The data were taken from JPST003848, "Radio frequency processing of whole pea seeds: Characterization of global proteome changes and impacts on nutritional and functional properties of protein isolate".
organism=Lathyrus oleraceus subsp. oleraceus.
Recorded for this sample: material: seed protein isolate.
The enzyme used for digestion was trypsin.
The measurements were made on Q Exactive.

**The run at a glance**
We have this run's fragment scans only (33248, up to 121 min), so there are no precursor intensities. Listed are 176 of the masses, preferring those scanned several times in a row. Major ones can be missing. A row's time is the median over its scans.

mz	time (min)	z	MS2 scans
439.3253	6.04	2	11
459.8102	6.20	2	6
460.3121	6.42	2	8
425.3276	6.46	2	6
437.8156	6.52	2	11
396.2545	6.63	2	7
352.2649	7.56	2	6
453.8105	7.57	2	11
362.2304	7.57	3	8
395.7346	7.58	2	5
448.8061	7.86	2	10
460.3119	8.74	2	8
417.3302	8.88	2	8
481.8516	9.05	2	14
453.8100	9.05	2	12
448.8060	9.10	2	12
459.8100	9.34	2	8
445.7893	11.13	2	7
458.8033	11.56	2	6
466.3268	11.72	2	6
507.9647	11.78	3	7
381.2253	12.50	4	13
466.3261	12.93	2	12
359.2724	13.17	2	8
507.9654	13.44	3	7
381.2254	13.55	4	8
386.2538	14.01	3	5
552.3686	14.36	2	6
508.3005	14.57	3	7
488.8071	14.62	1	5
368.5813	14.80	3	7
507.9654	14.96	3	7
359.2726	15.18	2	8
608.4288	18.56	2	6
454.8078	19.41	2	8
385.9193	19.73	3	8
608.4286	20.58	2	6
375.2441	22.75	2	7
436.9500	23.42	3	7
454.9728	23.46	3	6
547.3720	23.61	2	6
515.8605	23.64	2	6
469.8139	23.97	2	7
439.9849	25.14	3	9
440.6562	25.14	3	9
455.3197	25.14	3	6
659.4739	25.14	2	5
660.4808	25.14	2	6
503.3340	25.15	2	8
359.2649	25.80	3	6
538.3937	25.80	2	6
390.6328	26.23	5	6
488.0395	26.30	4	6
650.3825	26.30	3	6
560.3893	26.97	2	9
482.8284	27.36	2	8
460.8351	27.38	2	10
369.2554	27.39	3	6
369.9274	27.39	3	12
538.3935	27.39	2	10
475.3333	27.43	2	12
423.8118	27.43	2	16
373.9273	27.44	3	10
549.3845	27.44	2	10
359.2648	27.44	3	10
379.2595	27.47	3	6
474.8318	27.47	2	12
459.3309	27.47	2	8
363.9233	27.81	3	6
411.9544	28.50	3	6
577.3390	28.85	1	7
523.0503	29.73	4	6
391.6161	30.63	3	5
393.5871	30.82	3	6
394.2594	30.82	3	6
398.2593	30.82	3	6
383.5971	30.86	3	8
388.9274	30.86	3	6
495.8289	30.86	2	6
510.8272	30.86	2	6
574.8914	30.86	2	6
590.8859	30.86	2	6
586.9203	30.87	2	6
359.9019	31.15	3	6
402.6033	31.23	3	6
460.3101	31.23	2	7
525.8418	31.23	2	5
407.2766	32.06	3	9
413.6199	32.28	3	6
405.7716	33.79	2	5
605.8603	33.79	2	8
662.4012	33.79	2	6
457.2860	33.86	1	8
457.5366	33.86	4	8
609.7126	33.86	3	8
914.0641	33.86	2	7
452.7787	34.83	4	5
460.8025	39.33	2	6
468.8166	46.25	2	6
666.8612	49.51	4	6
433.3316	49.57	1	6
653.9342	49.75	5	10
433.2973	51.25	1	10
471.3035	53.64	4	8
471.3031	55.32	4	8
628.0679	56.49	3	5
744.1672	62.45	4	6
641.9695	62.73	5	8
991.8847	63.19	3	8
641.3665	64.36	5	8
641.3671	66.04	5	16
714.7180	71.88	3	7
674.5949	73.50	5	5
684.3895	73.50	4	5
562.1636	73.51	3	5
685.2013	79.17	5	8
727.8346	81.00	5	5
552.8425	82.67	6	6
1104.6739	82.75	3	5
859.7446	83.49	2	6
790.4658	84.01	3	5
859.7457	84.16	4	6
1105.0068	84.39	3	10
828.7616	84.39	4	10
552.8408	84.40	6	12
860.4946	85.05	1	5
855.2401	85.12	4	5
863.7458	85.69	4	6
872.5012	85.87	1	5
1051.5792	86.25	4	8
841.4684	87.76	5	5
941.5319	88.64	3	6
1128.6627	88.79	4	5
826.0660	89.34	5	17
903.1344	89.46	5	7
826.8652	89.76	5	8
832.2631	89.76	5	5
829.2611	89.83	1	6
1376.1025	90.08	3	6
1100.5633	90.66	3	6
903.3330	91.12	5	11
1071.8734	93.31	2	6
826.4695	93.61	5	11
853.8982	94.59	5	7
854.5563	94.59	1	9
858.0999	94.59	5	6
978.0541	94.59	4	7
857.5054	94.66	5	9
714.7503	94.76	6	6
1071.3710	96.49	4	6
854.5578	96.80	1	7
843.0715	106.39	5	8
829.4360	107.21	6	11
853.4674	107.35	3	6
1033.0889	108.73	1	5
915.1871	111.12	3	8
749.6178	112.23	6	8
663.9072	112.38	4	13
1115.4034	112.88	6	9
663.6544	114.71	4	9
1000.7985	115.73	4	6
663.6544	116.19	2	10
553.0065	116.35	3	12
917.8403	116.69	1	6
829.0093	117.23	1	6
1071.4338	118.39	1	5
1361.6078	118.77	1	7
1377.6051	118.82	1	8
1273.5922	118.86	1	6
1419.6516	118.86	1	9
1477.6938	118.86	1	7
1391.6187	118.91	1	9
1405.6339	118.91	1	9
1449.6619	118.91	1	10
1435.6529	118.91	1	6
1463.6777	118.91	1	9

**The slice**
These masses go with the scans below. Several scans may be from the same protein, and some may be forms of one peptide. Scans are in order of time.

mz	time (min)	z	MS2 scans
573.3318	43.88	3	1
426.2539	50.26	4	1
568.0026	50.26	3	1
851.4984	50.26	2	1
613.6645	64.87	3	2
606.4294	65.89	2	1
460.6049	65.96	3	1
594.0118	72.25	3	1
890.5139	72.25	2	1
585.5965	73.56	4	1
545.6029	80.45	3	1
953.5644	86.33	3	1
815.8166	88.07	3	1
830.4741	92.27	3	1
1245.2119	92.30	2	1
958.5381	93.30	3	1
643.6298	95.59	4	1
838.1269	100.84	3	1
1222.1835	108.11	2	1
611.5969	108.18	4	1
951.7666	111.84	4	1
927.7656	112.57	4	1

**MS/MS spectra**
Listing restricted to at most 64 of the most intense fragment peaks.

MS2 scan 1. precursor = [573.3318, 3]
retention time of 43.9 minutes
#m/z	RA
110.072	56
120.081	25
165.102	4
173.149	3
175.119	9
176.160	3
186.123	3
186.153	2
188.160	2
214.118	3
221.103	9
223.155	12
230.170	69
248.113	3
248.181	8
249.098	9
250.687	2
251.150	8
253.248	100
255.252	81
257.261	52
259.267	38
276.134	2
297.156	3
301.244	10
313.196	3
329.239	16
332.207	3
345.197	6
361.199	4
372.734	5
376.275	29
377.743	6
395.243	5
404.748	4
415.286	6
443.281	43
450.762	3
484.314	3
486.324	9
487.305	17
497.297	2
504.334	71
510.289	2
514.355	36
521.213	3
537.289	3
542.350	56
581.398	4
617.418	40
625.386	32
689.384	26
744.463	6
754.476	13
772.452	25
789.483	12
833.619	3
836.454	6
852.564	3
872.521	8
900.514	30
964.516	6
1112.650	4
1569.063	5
Leading candidate: [TMT6plex]-VNVM[Oxidation]FQHIQK[TMT6plex]
Confidence in the match: 0.99
From: pyruvate decarboxylase (KIW84_034119, A0A9D4XXQ2)
Ions assigned:
376.275,y1
504.334,y2
617.418,y3
754.476,y4
377.743,y4++
329.239,b1
443.281,b2
542.350,b3
689.384,b4
836.454,b5
964.516,b6
486.324,y2-H2O
487.305,y2-NH3
625.386,b4-CH4SO
772.452,b5-CH4SO
900.514,b6-CH4SO
301.244,a1
415.286,a2
514.355,a3
186.123,int. NV-CO
214.118,int. NV
223.155,int. HI-CO
251.150,int. HI
276.134,int. FQ
110.072,imm H
120.081,imm F
230.170,tag ion

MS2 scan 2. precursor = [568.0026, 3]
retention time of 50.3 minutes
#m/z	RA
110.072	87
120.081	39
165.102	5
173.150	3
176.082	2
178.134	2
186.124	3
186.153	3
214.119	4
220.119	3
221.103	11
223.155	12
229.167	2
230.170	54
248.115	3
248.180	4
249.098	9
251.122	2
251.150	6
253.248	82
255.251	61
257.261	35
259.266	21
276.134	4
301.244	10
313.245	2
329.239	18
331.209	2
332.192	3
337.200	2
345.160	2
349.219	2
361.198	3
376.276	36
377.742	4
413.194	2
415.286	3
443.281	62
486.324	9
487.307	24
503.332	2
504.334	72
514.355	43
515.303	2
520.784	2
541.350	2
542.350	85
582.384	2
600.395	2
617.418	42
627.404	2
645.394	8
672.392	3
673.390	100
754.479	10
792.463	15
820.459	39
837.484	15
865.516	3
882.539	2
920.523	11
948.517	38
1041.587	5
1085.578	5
Compared with scan 1, this peptide measures about 15.99 Da lighter. Shared peaks include scan 1's b1, b2, b3, y1, y2, y3, y4 and y4++. Moved by the same mass: scan 1's b4 to 673.390, b5 to 820.459, b6 to 948.517.
Leading candidate: [TMT6plex]-VNVMFQHIQK[TMT6plex]
Confidence in the match: 0.99
From: pyruvate decarboxylase (KIW84_034119, A0A9D4XXQ2)
Ions assigned:
376.276,y1
504.334,y2
617.418,y3
754.479,y4
377.742,y4++
882.539,y5
515.303,y6++
329.239,b1
443.281,b2
542.350,b3
673.390,b4
820.459,b5
948.517,b6
1085.578,b7
486.324,y2-H2O
487.307,y2-NH3
600.395,y3-NH3
865.516,y5-NH3
301.244,a1
415.286,a2
514.355,a3
645.394,a4
792.463,a5
920.523,a6
186.124,int. NV-CO
214.119,int. NV
223.155,int. HI-CO
251.150,int. HI
276.134,int. FQ
345.160,int. NVM
413.194,int. FQH
110.072,imm H
120.081,imm F
230.170,tag ion

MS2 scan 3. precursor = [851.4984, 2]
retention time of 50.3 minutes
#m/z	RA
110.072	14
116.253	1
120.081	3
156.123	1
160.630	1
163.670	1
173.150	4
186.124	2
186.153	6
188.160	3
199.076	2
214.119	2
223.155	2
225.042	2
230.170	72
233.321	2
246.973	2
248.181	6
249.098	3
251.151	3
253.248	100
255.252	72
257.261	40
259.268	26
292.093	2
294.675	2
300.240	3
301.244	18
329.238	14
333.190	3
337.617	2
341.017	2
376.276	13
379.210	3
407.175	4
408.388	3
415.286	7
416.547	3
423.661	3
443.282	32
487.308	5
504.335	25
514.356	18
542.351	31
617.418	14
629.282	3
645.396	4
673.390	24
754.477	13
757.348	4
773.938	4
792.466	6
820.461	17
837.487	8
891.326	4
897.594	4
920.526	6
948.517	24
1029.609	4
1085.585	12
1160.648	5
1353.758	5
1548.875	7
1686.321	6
The same neutral mass as scan 2, at another charge and at about the same time. Shared peaks include scan 2's b4, b5, b6, b7, y1, y2, y3 and y4.
Leading candidate: [TMT6plex]-VNVMFQHIQK[TMT6plex]
Confidence in the match: 0.99
From: pyruvate decarboxylase (KIW84_034119, A0A9D4XXQ2)
Ions assigned:
376.276,y1
504.335,y2
617.418,y3
754.477,y4
1029.609,y6
1160.648,y7
329.238,b1
443.282,b2
542.351,b3
673.390,b4
820.461,b5
948.517,b6
1085.585,b7
487.308,y2-NH3
301.244,a1
415.286,a2
514.356,a3
645.396,a4
792.466,a5
920.526,a6
379.210,int. QHI
407.175,int. MFQ
110.072,imm H
120.081,imm F
230.170,tag ion

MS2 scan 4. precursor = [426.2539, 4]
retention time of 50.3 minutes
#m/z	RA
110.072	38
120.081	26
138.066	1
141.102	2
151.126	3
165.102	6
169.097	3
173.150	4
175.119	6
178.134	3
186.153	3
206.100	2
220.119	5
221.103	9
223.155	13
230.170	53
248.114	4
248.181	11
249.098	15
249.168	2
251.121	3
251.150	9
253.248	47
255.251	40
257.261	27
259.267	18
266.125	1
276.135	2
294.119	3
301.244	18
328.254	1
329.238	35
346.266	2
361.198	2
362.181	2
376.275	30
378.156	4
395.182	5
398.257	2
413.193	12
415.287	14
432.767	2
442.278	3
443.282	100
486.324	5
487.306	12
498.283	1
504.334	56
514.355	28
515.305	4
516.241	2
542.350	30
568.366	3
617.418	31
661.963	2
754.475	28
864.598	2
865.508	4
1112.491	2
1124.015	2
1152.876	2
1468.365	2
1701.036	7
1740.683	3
The same neutral mass as scan 2, in a different charge state and at about the same time. The peaks in common include scan 2's b1, b2, b3, y1, y2, y3, y4 and y6++.
Leading candidate: [TMT6plex]-VNVMFQHIQK[TMT6plex]
Confidence in the match: 0.99
From: pyruvate decarboxylase (KIW84_034119, A0A9D4XXQ2)
Ions assigned:
376.275,y1
504.334,y2
617.418,y3
754.475,y4
515.305,y6++
329.238,b1
443.282,b2
542.350,b3
486.324,y2-H2O
487.306,y2-NH3
865.508,y5-NH3
301.244,a1
415.287,a2
514.355,a3
223.155,int. HI-CO
251.150,int. HI
266.125,int. QH
276.135,int. FQ
413.193,int. FQH
110.072,imm H
120.081,imm F
230.170,tag ion

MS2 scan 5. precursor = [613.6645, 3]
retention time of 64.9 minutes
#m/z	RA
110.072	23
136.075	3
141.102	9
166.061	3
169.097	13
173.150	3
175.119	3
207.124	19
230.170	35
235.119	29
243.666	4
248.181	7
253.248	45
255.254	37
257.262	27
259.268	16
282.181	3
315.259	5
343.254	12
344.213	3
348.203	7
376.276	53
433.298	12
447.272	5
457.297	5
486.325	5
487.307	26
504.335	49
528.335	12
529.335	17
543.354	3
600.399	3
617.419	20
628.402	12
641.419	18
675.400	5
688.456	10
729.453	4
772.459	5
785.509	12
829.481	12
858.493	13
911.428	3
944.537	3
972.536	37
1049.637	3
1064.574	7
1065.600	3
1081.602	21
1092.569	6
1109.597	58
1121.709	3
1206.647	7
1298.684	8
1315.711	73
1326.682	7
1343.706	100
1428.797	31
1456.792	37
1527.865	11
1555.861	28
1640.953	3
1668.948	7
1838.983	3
Leading candidate: [+229.1629]-NLALMGVSC[+45.9877]GGQGK[+229.1629]
Confidence in the match: 0.90
From: E1 ubiquitin-activating enzyme (KIW84_021777, A0A9D4YDA1)
Ions assigned:
376.276,y1
433.298,y2
675.400,y5
911.428,y7
344.213,b1
457.297,b2
528.335,b3
641.419,b4
772.459,b5
829.481,b6
230.170,tag ion
Another precursor seems to contribute: [TMT6plex]-LWVTENHPHLVLPALQK[TMT6plex], charge 4, m/z 614.12; its peaks: y2 504.335, b2 529.335, y3 617.419, b3 628.402, y4 688.456, b4 729.453, y5 785.509, b5 858.493, b6 972.536, b7 1109.597, b8 1206.647, b9 1343.706, b10 1456.792, b11 1555.861, b12 1668.948

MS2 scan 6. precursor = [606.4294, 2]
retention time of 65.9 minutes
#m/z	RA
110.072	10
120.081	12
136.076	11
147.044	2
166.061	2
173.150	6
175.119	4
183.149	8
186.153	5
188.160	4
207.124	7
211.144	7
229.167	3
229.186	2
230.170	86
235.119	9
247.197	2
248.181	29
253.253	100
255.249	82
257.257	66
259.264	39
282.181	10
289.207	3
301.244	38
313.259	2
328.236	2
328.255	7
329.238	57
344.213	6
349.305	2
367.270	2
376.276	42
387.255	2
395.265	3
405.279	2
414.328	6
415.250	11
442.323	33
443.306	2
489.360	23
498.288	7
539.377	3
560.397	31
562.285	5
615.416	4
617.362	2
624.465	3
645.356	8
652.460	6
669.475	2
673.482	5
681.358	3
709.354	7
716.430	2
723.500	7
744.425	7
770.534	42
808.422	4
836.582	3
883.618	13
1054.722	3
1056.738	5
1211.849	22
Leading candidate: [TMT6plex]-VLPIALK[TMT6plex]
Confidence in the match: 0.99
From: Class IV aminotransferase (KIW84_065631, A0A9D4WF87)
Ions assigned:
376.276,y1
489.360,y2
560.397,y3
673.482,y4
770.534,y5
883.618,y6
329.238,b1
442.323,b2
539.377,b3
652.460,b4
723.500,b5
836.582,b6
301.244,a1
414.328,a2
624.465,a4
1211.849,prec
282.181,int. PIA
395.265,int. LPIA
230.170,tag ion

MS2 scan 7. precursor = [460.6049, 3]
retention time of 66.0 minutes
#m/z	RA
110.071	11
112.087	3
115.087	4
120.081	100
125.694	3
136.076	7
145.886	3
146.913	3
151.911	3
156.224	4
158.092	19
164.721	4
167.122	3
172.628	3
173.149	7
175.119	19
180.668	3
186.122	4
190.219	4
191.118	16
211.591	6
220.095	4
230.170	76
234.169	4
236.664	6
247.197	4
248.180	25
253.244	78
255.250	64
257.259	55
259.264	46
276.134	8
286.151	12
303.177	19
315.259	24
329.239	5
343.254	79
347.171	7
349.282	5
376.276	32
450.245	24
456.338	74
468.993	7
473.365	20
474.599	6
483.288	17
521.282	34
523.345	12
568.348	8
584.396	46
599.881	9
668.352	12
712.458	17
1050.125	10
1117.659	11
Leading candidate: [TMT6plex]-LLQQFAFGAR
Confidence in the match: 0.99
From: E1 ubiquitin-activating enzyme (KIW84_021777, A0A9D4YDA1)
Ions assigned:
175.119,y1
303.177,y3
450.245,y4
521.282,y5
668.352,y6
343.254,b1
456.338,b2
584.396,b3
712.458,b4
158.092,y1-NH3
286.151,y3-NH3
315.259,a1
276.134,int. QF
347.171,int. QFA
112.087,imm R-NH3
120.081,imm F
230.170,tag ion

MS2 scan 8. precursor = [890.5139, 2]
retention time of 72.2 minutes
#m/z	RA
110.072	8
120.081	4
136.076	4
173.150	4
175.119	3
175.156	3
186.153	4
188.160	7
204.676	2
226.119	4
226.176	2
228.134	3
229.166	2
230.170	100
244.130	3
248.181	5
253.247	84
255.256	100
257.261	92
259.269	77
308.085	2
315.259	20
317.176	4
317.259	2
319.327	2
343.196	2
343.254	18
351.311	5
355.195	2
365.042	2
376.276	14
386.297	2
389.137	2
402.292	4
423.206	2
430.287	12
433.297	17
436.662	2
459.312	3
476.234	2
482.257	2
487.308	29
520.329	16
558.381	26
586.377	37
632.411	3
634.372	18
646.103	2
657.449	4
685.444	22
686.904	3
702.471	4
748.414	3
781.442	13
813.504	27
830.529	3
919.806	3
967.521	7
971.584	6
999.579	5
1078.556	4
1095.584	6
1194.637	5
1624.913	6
Leading candidate: [TMT6plex]-ISGVVQWFNSGK[TMT6plex]
Confidence in the match: 0.99
From: Uncharacterized protein (KIW84_043047, A0A9D4XEL4)
Ions assigned:
376.276,y1
433.297,y2
520.329,y3
634.372,y4
781.442,y5
967.521,y6
1095.584,y7
1194.637,y8
343.254,b1
430.287,b2
487.308,b3
586.377,b4
685.444,b5
813.504,b6
999.579,b7
1078.556,y7-NH3
315.259,a1
402.292,a2
459.312,a3
558.381,a4
657.449,a5
971.584,a7
226.119,int. SGV-H2O
244.130,int. SGV
343.196,int. SGVV
120.081,imm F
230.170,tag ion

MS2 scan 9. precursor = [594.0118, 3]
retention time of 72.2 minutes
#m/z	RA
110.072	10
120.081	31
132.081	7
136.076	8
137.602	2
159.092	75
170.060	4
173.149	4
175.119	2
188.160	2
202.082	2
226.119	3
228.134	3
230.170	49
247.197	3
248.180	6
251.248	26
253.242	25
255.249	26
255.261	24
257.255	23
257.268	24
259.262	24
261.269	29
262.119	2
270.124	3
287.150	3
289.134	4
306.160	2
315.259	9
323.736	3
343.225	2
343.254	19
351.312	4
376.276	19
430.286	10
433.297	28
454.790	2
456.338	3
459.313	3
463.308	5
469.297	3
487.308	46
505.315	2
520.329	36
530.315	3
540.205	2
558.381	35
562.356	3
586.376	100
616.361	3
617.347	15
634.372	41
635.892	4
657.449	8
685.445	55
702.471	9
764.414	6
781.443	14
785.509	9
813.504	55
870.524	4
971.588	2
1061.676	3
The same neutral mass as scan 8, at another charge and at about the same time. Recurring here: scan 8's b4, b5, b6, y1, y2, y3, y4 and y5.
Leading candidate: [TMT6plex]-ISGVVQWFNSGK[TMT6plex]
Confidence in the match: 0.99
From: Uncharacterized protein (KIW84_043047, A0A9D4XEL4)
Ions assigned:
376.276,y1
433.297,y2
520.329,y3
634.372,y4
781.443,y5
343.254,b1
430.286,b2
487.308,b3
586.376,b4
685.445,b5
813.504,b6
616.361,y4-H2O
617.347,y4-NH3
764.414,y5-NH3
469.297,b3-H2O
315.259,a1
459.313,a3
558.381,a4
657.449,a5
785.509,a6
202.082,int. NS
228.134,int. VQ
262.119,int. FN
120.081,imm F
159.092,imm W
230.170,tag ion

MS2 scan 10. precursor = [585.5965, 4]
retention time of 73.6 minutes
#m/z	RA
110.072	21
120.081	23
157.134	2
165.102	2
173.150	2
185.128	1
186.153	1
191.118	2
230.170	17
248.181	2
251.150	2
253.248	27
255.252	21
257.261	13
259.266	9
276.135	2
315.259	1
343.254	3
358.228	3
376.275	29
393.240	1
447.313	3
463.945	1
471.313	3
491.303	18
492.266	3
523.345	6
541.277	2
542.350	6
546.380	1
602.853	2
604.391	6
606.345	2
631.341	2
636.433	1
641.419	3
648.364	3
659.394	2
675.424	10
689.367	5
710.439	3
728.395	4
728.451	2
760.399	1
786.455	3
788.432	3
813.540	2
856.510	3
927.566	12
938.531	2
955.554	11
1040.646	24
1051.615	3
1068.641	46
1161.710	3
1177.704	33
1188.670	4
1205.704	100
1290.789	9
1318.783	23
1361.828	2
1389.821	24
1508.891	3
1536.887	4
Leading candidate: [TMT6plex]-FDRPPLLHLAFQALDK[TMT6plex]
Confidence in the match: 0.99
From: E1 ubiquitin-activating enzyme (KIW84_021777, A0A9D4YDA1)
Ions assigned:
376.275,y1
491.303,y2
604.391,y3
675.424,y4
492.266,b2
648.364,b3
955.554,b6
1068.641,b7
1205.704,b8
1318.783,b9
1389.821,b10
463.945,b10+++
1536.887,b11
786.455,y5-NH3
393.240,y5-H2O++
631.341,b3-NH3
728.395,b4-NH3
938.531,b6-NH3
1051.615,b7-NH3
1188.670,b8-NH3
927.566,a6
1040.646,a7
1177.704,a8
1290.789,a9
1361.828,a10
1508.891,a11
157.134,int. LA-CO
185.128,int. LA
251.150,int. LH
276.135,int. FQ
110.072,imm H
120.081,imm F
230.170,tag ion
Another precursor seems to contribute: [TMT6plex]-QLAVSAGFNLFK[TMT6plex], charge 3, m/z 585.02; its peaks: b2 471.313, y2 523.345, b3 542.350, y3 636.433, b4 641.419, b5 728.451, b7 856.510

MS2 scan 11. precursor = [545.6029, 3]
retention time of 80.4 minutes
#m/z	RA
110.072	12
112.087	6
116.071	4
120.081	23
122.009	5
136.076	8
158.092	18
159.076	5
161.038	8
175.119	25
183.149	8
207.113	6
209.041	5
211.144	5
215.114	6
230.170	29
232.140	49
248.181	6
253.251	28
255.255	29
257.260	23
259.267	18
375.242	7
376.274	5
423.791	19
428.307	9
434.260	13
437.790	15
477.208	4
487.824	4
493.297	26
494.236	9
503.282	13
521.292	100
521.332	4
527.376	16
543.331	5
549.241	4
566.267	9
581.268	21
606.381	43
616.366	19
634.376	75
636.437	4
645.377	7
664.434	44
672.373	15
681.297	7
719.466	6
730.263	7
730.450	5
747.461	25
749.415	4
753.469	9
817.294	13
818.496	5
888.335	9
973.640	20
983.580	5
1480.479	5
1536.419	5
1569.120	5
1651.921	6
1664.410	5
Leading candidate: [+229.1629]-FGSLLASC[+45.9877]SFDGR
Confidence in the match: 0.90
From: Protein transport protein S13 B (KIW84_020346, A0A9D5B7R5)
Ions assigned:
175.119,y1
232.140,y2
494.236,y4
581.268,y5
730.263,y6
817.294,y7
888.335,y8
434.260,b2
521.292,b3
634.376,b4
747.461,b5
818.496,b6
158.092,y1-NH3
215.114,y2-NH3
477.208,y4-NH3
549.241,y10-NH3++
503.282,b3-H2O
616.366,b4-H2O
493.297,a3
606.381,a4
719.466,a5
159.076,int. AS
112.087,imm R-NH3
120.081,imm F
230.170,tag ion
Another precursor seems to contribute: [TMT6plex]-VVVHPLVLLSIVDNYNR, charge 4, m/z 545.58; its peaks: b2 428.307, b3 527.376, y4 566.267, b4 664.434, y5 681.297, b7 973.640

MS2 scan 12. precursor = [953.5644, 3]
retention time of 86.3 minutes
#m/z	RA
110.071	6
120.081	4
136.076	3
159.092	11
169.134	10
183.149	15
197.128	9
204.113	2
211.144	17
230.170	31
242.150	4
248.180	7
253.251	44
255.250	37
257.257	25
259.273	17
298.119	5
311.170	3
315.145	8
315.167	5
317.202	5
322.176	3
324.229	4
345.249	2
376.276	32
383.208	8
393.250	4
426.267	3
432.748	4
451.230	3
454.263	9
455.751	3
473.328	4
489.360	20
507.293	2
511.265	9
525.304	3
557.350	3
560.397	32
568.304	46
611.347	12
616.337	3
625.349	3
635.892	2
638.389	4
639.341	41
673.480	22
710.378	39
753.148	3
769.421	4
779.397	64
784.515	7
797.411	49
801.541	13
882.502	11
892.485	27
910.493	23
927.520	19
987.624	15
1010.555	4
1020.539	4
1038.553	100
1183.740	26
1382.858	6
Leading candidate: [TMT6plex]-SHNAASLQPLLSNLPVWQLALK[TMT6plex]
Confidence in the match: 0.99
From: Class IV aminotransferase (KIW84_065631, A0A9D4WF87)
Ions assigned:
376.276,y1
489.360,y2
560.397,y3
673.480,y4
801.541,y5
987.624,y6
1183.740,y8
317.202,b1
454.263,b2
568.304,b3
639.341,b4
710.378,b5
797.411,b6
910.493,b7
455.751,b7++
1038.553,b8
784.515,y5-NH3
311.170,b4-H2O++
779.397,b6-H2O
892.485,b7-H2O
1020.539,b8-H2O
511.265,b8-NH3++
616.337,b10-NH3++
927.520,b16-H2O++
426.267,a2
611.347,a4
769.421,a6
882.502,a7
1010.555,a8
169.134,int. PV-CO
183.149,int. PL-CO
197.128,int. PV
211.144,int. PL
242.150,int. LQ
315.145,int. WQ
315.167,int. LSN
324.229,int. PLL
383.208,int. PVW
525.304,int. PLLSN
638.389,int. PLLSNL
110.071,imm H
159.092,imm W
230.170,tag ion

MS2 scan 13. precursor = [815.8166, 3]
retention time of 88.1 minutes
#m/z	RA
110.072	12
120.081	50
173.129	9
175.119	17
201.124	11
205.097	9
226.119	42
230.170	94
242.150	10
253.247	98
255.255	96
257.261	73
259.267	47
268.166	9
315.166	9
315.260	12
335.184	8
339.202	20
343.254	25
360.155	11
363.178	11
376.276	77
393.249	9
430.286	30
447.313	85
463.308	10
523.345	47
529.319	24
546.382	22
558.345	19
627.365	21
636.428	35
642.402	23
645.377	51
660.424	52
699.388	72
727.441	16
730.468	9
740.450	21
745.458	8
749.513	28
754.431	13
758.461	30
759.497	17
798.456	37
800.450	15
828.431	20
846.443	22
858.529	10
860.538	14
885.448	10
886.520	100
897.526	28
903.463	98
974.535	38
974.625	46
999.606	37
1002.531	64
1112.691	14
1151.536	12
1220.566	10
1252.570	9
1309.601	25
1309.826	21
Leading candidate: [TMT6plex]-LSQSIQILSNSAPQLLFK[TMT6plex]
Confidence in the match: 0.90
From: Class IV aminotransferase (KIW84_065631, A0A9D4WF87)
Ions assigned:
376.276,y1
523.345,y2
636.428,y3
749.513,y4
974.625,y6
343.254,b1
430.286,b2
558.345,b3
645.377,b4
758.461,b5
886.520,b6
999.606,b7
1112.691,b8
860.538,y5-NH3
627.365,b4-H2O
740.450,b5-H2O
315.260,a1
730.468,a5
858.529,a6
315.166,int. LSN
339.202,int. PQL
120.081,imm F
230.170,tag ion

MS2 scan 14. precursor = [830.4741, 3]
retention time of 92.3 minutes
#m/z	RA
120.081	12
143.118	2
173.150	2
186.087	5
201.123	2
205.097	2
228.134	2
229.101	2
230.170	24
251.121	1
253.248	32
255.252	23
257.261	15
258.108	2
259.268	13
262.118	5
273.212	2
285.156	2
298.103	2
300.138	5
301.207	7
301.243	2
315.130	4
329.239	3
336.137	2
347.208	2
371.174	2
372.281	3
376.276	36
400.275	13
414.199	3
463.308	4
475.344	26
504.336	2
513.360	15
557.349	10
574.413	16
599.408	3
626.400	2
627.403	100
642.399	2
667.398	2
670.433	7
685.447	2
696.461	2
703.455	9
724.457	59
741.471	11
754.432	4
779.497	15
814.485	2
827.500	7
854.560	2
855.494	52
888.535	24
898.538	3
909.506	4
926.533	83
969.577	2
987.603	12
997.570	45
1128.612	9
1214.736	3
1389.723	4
Leading candidate: [TMT6plex]-AVLNPMAAMFGGIVGQEVVK[TMT6plex]
Confidence in the match: 0.99
From: E1 ubiquitin-activating enzyme (KIW84_021777, A0A9D4YDA1)
Ions assigned:
376.276,y1
475.344,y2
574.413,y3
703.455,y4
888.535,y6
987.603,y7
1214.736,y10
301.207,b1
400.275,b2
513.360,b3
627.403,b4
724.457,b5
855.494,b6
926.533,b7
997.570,b8
1128.612,b9
1389.723,b12
685.447,y4-H2O
814.485,y5-NH3
909.506,b7-NH3
273.212,a1
372.281,a2
599.408,a4
696.461,a5
827.500,a6
898.538,a7
969.577,a8
186.087,int. GQ
205.097,int. FG
228.134,int. LN
229.101,int. PM
258.108,int. QE
262.118,int. FGG
285.156,int. VGQ
300.138,int. PMA
315.130,int. GQE
336.137,int. MFG
371.174,int. PMAA
414.199,int. VGQE
120.081,imm F
230.170,tag ion

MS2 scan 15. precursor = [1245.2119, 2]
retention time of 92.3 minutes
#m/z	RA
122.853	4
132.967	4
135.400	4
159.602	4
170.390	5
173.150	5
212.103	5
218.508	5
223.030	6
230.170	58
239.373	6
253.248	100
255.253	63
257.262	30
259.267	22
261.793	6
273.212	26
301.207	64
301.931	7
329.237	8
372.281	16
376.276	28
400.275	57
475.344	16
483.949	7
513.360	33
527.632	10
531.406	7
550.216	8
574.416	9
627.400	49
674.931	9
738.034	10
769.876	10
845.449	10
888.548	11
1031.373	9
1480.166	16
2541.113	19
Same neutral mass as scan 14, in a different charge state and at about the same time. The peaks in common include scan 14's b1, b2, b3, b4, y1, y2 and y3.
Leading candidate: [TMT6plex]-AVLNPMAAMFGGIVGQEVVK[TMT6plex]
Confidence in the match: 0.90
From: E1 ubiquitin-activating enzyme (KIW84_021777, A0A9D4YDA1)
Ions assigned:
376.276,y1
475.344,y2
574.416,y3
301.207,b1
400.275,b2
513.360,b3
627.400,b4
273.212,a1
372.281,a2
212.103,int. NP
230.170,tag ion

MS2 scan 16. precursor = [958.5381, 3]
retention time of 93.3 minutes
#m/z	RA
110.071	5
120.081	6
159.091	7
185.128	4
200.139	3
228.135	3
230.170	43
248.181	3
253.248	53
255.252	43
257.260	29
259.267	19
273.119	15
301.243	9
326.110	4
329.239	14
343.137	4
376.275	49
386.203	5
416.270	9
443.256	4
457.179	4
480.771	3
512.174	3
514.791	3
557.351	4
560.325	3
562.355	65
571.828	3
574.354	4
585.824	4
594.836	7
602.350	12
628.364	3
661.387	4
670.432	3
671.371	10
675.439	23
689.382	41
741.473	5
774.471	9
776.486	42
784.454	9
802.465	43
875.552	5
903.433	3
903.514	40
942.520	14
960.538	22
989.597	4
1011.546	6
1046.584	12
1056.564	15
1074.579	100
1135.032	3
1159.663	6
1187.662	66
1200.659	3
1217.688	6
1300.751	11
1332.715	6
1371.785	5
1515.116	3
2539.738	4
Leading candidate: [TMT6plex]-VSWSLTGNILAVADGGNNVTLWK[TMT6plex]
Confidence in the match: 0.99
From: Protein transport protein S13 B (KIW84_020346, A0A9D5B7R5)
Ions assigned:
376.275,y1
562.355,y2
675.439,y3
776.486,y4
875.552,y5
989.597,y6
1217.688,y9
1332.715,y10
329.239,b1
416.270,b2
602.350,b3
689.382,b4
802.465,b5
903.514,b6
960.538,b7
1074.579,b8
1187.662,b9
1300.751,b10
1371.785,b11
571.828,y8-H2O++
1200.659,y9-NH3
671.371,b4-H2O
784.454,b5-H2O
942.520,b7-H2O
1056.564,b8-H2O
301.243,a1
574.354,a3
661.387,a4
774.471,a5
1046.584,a8
1159.663,a9
185.128,int. LA
200.139,int. NI-CO
228.135,int. NI
273.119,int. TGN
343.137,int. GGNN
386.203,int. LTGN
159.091,imm W
230.170,tag ion

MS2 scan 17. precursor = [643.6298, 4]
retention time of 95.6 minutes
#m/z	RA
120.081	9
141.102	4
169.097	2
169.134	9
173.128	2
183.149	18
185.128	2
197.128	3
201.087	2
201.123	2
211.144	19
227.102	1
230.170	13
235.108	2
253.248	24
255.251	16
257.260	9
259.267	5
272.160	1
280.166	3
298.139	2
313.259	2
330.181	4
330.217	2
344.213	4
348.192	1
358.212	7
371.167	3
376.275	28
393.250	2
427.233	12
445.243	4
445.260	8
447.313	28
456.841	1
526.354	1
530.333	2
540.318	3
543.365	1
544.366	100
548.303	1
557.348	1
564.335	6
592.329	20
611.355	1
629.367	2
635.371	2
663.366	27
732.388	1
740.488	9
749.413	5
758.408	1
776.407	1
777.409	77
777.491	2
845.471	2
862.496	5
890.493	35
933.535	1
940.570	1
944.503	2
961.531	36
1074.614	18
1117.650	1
Leading candidate: [TMT6plex]-NTFANLALPLFSIAEPVPAK[TMT6plex]
Confidence in the match: 0.99
From: E1 ubiquitin-activating enzyme (KIW84_021777, A0A9D4YDA1)
Ions assigned:
376.275,y1
447.313,y2
544.366,y3
740.488,y5
940.570,y7
344.213,b1
445.260,b2
592.329,b3
663.366,b4
777.409,b5
890.493,b6
961.531,b7
1074.614,b8
526.354,y3-H2O
635.371,y10-H2O++
944.503,b7-NH3
564.335,a3
749.413,a5
862.496,a6
933.535,a7
141.102,int. PA-CO
169.097,int. PA
169.134,int. PV-CO
173.128,int. SI-CO
183.149,int. LP-CO
185.128,int. LA
197.128,int. PV
201.087,int. AE
201.123,int. SI
211.144,int. LP
227.102,int. EP
235.108,int. FS
272.160,int. SIA
298.139,int. AEP
330.181,int. LFS-H2O
348.192,int. LFS
358.212,int. PLF
445.243,int. PLFS
629.367,int. PLFSIA
120.081,imm F
230.170,tag ion

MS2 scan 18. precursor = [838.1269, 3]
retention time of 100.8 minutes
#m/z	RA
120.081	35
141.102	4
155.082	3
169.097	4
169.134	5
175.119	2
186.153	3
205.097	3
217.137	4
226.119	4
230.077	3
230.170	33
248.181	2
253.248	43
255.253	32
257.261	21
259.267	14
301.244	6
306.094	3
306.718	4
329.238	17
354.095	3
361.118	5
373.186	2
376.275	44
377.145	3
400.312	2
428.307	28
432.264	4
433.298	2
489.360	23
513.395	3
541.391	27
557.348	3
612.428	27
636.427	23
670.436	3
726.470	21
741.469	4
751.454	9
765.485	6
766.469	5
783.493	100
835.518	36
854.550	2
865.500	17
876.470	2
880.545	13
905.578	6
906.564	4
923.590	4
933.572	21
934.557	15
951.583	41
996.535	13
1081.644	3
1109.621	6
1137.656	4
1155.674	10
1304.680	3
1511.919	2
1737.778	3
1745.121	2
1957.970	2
Leading candidate: [+229.1629]-VVIANGPAFGC[+45.9877]VLMNDFLK[+229.1629]
Confidence in the match: 0.90
From: pyruvate decarboxylase (KIW84_034119, A0A9D4XXQ2)
Ions assigned:
376.275,y1
489.360,y2
636.427,y3
751.454,y4
865.500,y5
996.535,y6
1109.621,y7
329.238,b1
428.307,b2
541.391,b3
612.428,b4
726.470,b5
783.493,b6
880.545,b7
951.583,b8
1155.674,b10
1304.680,b11
765.485,b6-H2O
766.469,b6-NH3
933.572,b8-H2O
934.557,b8-NH3
1137.656,b10-H2O
301.244,a1
400.312,a2
513.395,a3
923.590,a8
141.102,int. PA-CO
155.082,int. GP
169.097,int. PA
205.097,int. FG
226.119,int. GPA
230.077,int. ND
306.094,int. GC[+45.9877]V
354.095,int. FGC[+45.9877]
361.118,int. MND
373.186,int. GPAF
377.145,int. NDF
120.081,imm F
230.170,tag ion

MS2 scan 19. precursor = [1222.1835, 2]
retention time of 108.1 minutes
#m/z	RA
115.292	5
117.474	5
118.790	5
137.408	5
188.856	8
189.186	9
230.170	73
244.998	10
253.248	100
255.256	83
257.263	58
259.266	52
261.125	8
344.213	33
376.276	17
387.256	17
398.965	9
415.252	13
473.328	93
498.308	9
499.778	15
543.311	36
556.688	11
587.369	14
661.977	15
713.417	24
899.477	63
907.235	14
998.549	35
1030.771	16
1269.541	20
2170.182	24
Leading candidate: [TMT6plex]-NAQGLADVLTEMLSALNPK[TMT6plex]
Confidence in the match: 0.99
From: Uncharacterized protein (KIW84_052546, A0A9D4WMY0)
Ions assigned:
376.276,y1
473.328,y2
587.369,y3
344.213,b1
415.252,b2
543.311,b3
713.417,b5
899.477,b7
998.549,b8
387.256,a2
230.170,tag ion

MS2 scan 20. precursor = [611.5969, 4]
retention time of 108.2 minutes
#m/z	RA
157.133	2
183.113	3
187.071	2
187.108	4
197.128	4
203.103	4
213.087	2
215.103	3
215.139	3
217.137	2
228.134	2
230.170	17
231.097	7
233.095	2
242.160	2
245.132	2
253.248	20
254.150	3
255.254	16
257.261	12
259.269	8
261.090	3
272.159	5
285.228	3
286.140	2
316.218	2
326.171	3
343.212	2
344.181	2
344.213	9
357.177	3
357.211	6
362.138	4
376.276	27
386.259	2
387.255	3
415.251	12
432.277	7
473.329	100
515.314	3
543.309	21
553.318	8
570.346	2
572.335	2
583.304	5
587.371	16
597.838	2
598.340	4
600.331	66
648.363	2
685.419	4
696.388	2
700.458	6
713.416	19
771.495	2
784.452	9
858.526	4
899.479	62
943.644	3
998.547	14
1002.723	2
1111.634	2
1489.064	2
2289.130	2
Same neutral mass as scan 19, in a different charge state and at about the same time. Recurring here: scan 19's b2, b3, b5, b7, b8, y1, y2 and y3.
Leading candidate: [TMT6plex]-NAQGLADVLTEMLSALNPK[TMT6plex]
Confidence in the match: 0.99
From: Uncharacterized protein (KIW84_052546, A0A9D4WMY0)
Ions assigned:
376.276,y1
473.329,y2
587.371,y3
700.458,y4
771.495,y5
858.526,y6
344.213,b1
415.251,b2
543.309,b3
600.331,b4
713.416,b5
784.452,b6
899.479,b7
998.547,b8
1111.634,b9
570.346,y3-NH3
583.304,b4-NH3
696.388,b5-NH3
316.218,a1
387.255,a2
515.314,a3
572.335,a4
685.419,a5
187.071,int. AD
187.108,int. DV-CO
197.128,int. LT-H2O
203.103,int. TE-CO
213.087,int. TE-H2O
215.103,int. DV
215.139,int. LT
217.137,int. ML-CO
228.134,int. LN
231.097,int. TE
233.095,int. EM-CO
245.132,int. ML
254.150,int. LSA-H2O
261.090,int. EM
272.159,int. LSA
286.140,int. ADV
326.171,int. LTE-H2O
344.181,int. LTE
357.177,int. GLAD
362.138,int. TEM
230.170,tag ion

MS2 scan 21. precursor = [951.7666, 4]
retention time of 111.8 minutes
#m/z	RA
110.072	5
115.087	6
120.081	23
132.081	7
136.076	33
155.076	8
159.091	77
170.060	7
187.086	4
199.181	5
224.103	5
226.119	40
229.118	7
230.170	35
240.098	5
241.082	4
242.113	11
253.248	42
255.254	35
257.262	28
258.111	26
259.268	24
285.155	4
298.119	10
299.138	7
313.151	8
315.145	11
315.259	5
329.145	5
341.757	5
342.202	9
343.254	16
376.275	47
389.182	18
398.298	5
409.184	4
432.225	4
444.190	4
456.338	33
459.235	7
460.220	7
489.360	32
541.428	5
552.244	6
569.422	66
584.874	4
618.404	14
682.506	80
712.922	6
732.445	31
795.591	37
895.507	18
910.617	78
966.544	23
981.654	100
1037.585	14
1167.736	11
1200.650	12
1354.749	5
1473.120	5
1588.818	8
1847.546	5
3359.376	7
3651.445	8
Leading candidate: [TMT6plex]-ILILIDAWQEAFGGPSGAFPQYYAAYNELK[TMT6plex]
Confidence in the match: 0.90
From: Uncharacterized protein (KIW84_052546, A0A9D4WMY0)
Ions assigned:
376.275,y1
489.360,y2
618.404,y3
732.445,y4
895.507,y5
966.544,y6
1037.585,y7
1200.650,y8
1588.818,y11
343.254,b1
456.338,b2
569.422,b3
682.506,b4
795.591,b5
910.617,b6
981.654,b7
1167.736,b8
315.259,a1
541.428,a3
224.103,int. GPS-H2O
226.119,int. PQ
229.118,int. ID
240.098,int. QE-H2O
242.113,int. GPS
258.111,int. QE
313.151,int. PSGA
315.145,int. WQ
329.145,int. QEA
342.202,int. LID
389.182,int. PQY
444.190,int. WQE
460.220,int. PSGAF
552.244,int. PQYY
120.081,imm F
136.076,imm Y
159.091,imm W
230.170,tag ion

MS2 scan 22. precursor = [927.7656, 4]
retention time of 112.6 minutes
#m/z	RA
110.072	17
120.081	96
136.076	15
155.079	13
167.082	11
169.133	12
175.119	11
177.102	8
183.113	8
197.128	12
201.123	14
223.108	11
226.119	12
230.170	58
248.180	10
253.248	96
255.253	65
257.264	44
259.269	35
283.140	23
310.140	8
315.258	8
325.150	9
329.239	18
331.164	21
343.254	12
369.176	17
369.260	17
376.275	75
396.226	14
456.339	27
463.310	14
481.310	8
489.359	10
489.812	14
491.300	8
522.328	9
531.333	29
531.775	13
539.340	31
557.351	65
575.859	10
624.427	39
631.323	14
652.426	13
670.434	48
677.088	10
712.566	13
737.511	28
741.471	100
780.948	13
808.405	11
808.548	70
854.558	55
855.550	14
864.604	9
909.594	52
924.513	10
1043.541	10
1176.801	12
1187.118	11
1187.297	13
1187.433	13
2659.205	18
Leading candidate: [+229.1629]-IIPAIATSTAM[+15.9949]ATGLVC[+45.9877]LELYK[+229.1629]ALDGGHK[+229.1629] via the M+1 peak
Confidence in the match: 0.70
Close rivals: [+229.1629]-IIPAIATSTAMATGLVC[+45.9877]LELYK[+229.1629]ALDGGH[+15.9949]K[+229.1629] via the M+1 peak (confidence 0.20)
From: E1 ubiquitin-activating enzyme (KIW84_021777, A0A9D4YDA1)
Ions assigned, taking the likeliest candidate:
376.275,y1
343.254,b1
456.339,b2
624.427,b4
737.511,b5
808.548,b6
909.594,b7
315.258,a1
110.072,imm H
136.076,imm Y
230.170,tag ion

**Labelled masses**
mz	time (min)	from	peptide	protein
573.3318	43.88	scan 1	[TMT6plex]-VNVM[Oxidation]FQHIQK[TMT6plex]	pyruvate decarboxylase (A0A9D4XXQ2)
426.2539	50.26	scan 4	[TMT6plex]-VNVMFQHIQK[TMT6plex]	pyruvate decarboxylase (A0A9D4XXQ2)
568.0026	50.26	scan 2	[TMT6plex]-VNVMFQHIQK[TMT6plex]	pyruvate decarboxylase (A0A9D4XXQ2)
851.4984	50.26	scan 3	[TMT6plex]-VNVMFQHIQK[TMT6plex]	pyruvate decarboxylase (A0A9D4XXQ2)
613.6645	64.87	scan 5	[+229.1629]-NLALMGVSC[+45.9877]GGQGK[+229.1629]	E1 ubiquitin-activating enzyme (A0A9D4YDA1)
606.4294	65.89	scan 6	[TMT6plex]-VLPIALK[TMT6plex]	Class IV aminotransferase (A0A9D4WF87)
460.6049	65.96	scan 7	[TMT6plex]-LLQQFAFGAR	E1 ubiquitin-activating enzyme (A0A9D4YDA1)
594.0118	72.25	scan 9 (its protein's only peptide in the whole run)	[TMT6plex]-ISGVVQWFNSGK[TMT6plex]	Uncharacterized protein (A0A9D4XEL4) (rests on one peptide)
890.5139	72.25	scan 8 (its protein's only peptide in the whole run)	[TMT6plex]-ISGVVQWFNSGK[TMT6plex]	Uncharacterized protein (A0A9D4XEL4) (rests on one peptide)
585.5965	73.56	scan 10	[TMT6plex]-FDRPPLLHLAFQALDK[TMT6plex]	E1 ubiquitin-activating enzyme (A0A9D4YDA1)
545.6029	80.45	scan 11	[+229.1629]-FGSLLASC[+45.9877]SFDGR	Protein transport protein S13 B (A0A9D5B7R5)
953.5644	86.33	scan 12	[TMT6plex]-SHNAASLQPLLSNLPVWQLALK[TMT6plex]	Class IV aminotransferase (A0A9D4WF87)
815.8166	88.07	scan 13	[TMT6plex]-LSQSIQILSNSAPQLLFK[TMT6plex]	Class IV aminotransferase (A0A9D4WF87)
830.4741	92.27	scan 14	[TMT6plex]-AVLNPMAAMFGGIVGQEVVK[TMT6plex]	E1 ubiquitin-activating enzyme (A0A9D4YDA1)
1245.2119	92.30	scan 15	[TMT6plex]-AVLNPMAAMFGGIVGQEVVK[TMT6plex]	E1 ubiquitin-activating enzyme (A0A9D4YDA1)
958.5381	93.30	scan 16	[TMT6plex]-VSWSLTGNILAVADGGNNVTLWK[TMT6plex]	Protein transport protein S13 B (A0A9D5B7R5)
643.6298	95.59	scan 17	[TMT6plex]-NTFANLALPLFSIAEPVPAK[TMT6plex]	E1 ubiquitin-activating enzyme (A0A9D4YDA1)
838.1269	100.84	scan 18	[+229.1629]-VVIANGPAFGC[+45.9877]VLMNDFLK[+229.1629]	pyruvate decarboxylase (A0A9D4XXQ2)
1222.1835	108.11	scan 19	[TMT6plex]-NAQGLADVLTEMLSALNPK[TMT6plex]	Uncharacterized protein (A0A9D4WMY0)
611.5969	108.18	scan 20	[TMT6plex]-NAQGLADVLTEMLSALNPK[TMT6plex]	Uncharacterized protein (A0A9D4WMY0)
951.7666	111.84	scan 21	[TMT6plex]-ILILIDAWQEAFGGPSGAFPQYYAAYNELK[TMT6plex]	Uncharacterized protein (A0A9D4WMY0)
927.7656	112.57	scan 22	[+229.1629]-IIPAIATSTAM[+15.9949]ATGLVC[+45.9877]LELYK[+229.1629]ALDGGHK[+229.1629] via the M+1 peak (site uncertain)	E1 ubiquitin-activating enzyme (A0A9D4YDA1)

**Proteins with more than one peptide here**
- Scans 1, 2, 3, 4 and 18: 2 peptides of pyruvate decarboxylase (KIW84_034119, A0A9D4XXQ2). These scans cover residues 355-373 and 410-419 of its 606 residues.
- Scans 5, 7, 10, 14, 15, 17 and 22: 6 peptides of E1 ubiquitin-activating enzyme (KIW84_021777, A0A9D4YDA1). These scans cover residues 379-394, 437-466, 539-552, 950-978 and 984-1003 of its 1109 residues.
- Scans 6, 12 and 13: 3 peptides of Class IV aminotransferase (KIW84_065631, A0A9D4WF87). These scans cover residues 68-107 and 117-123 of its 378 residues.
- Scans 11 and 16: 2 peptides of Protein transport protein S13 B (KIW84_020346, A0A9D5B7R5). These scans cover residues 68-80 and 264-286 of its 301 residues.
- Scans 19, 20 and 21: 2 peptides of Uncharacterized protein (KIW84_052546, A0A9D4WMY0). These scans cover residues 105-134 and 189-207 of its 508 residues.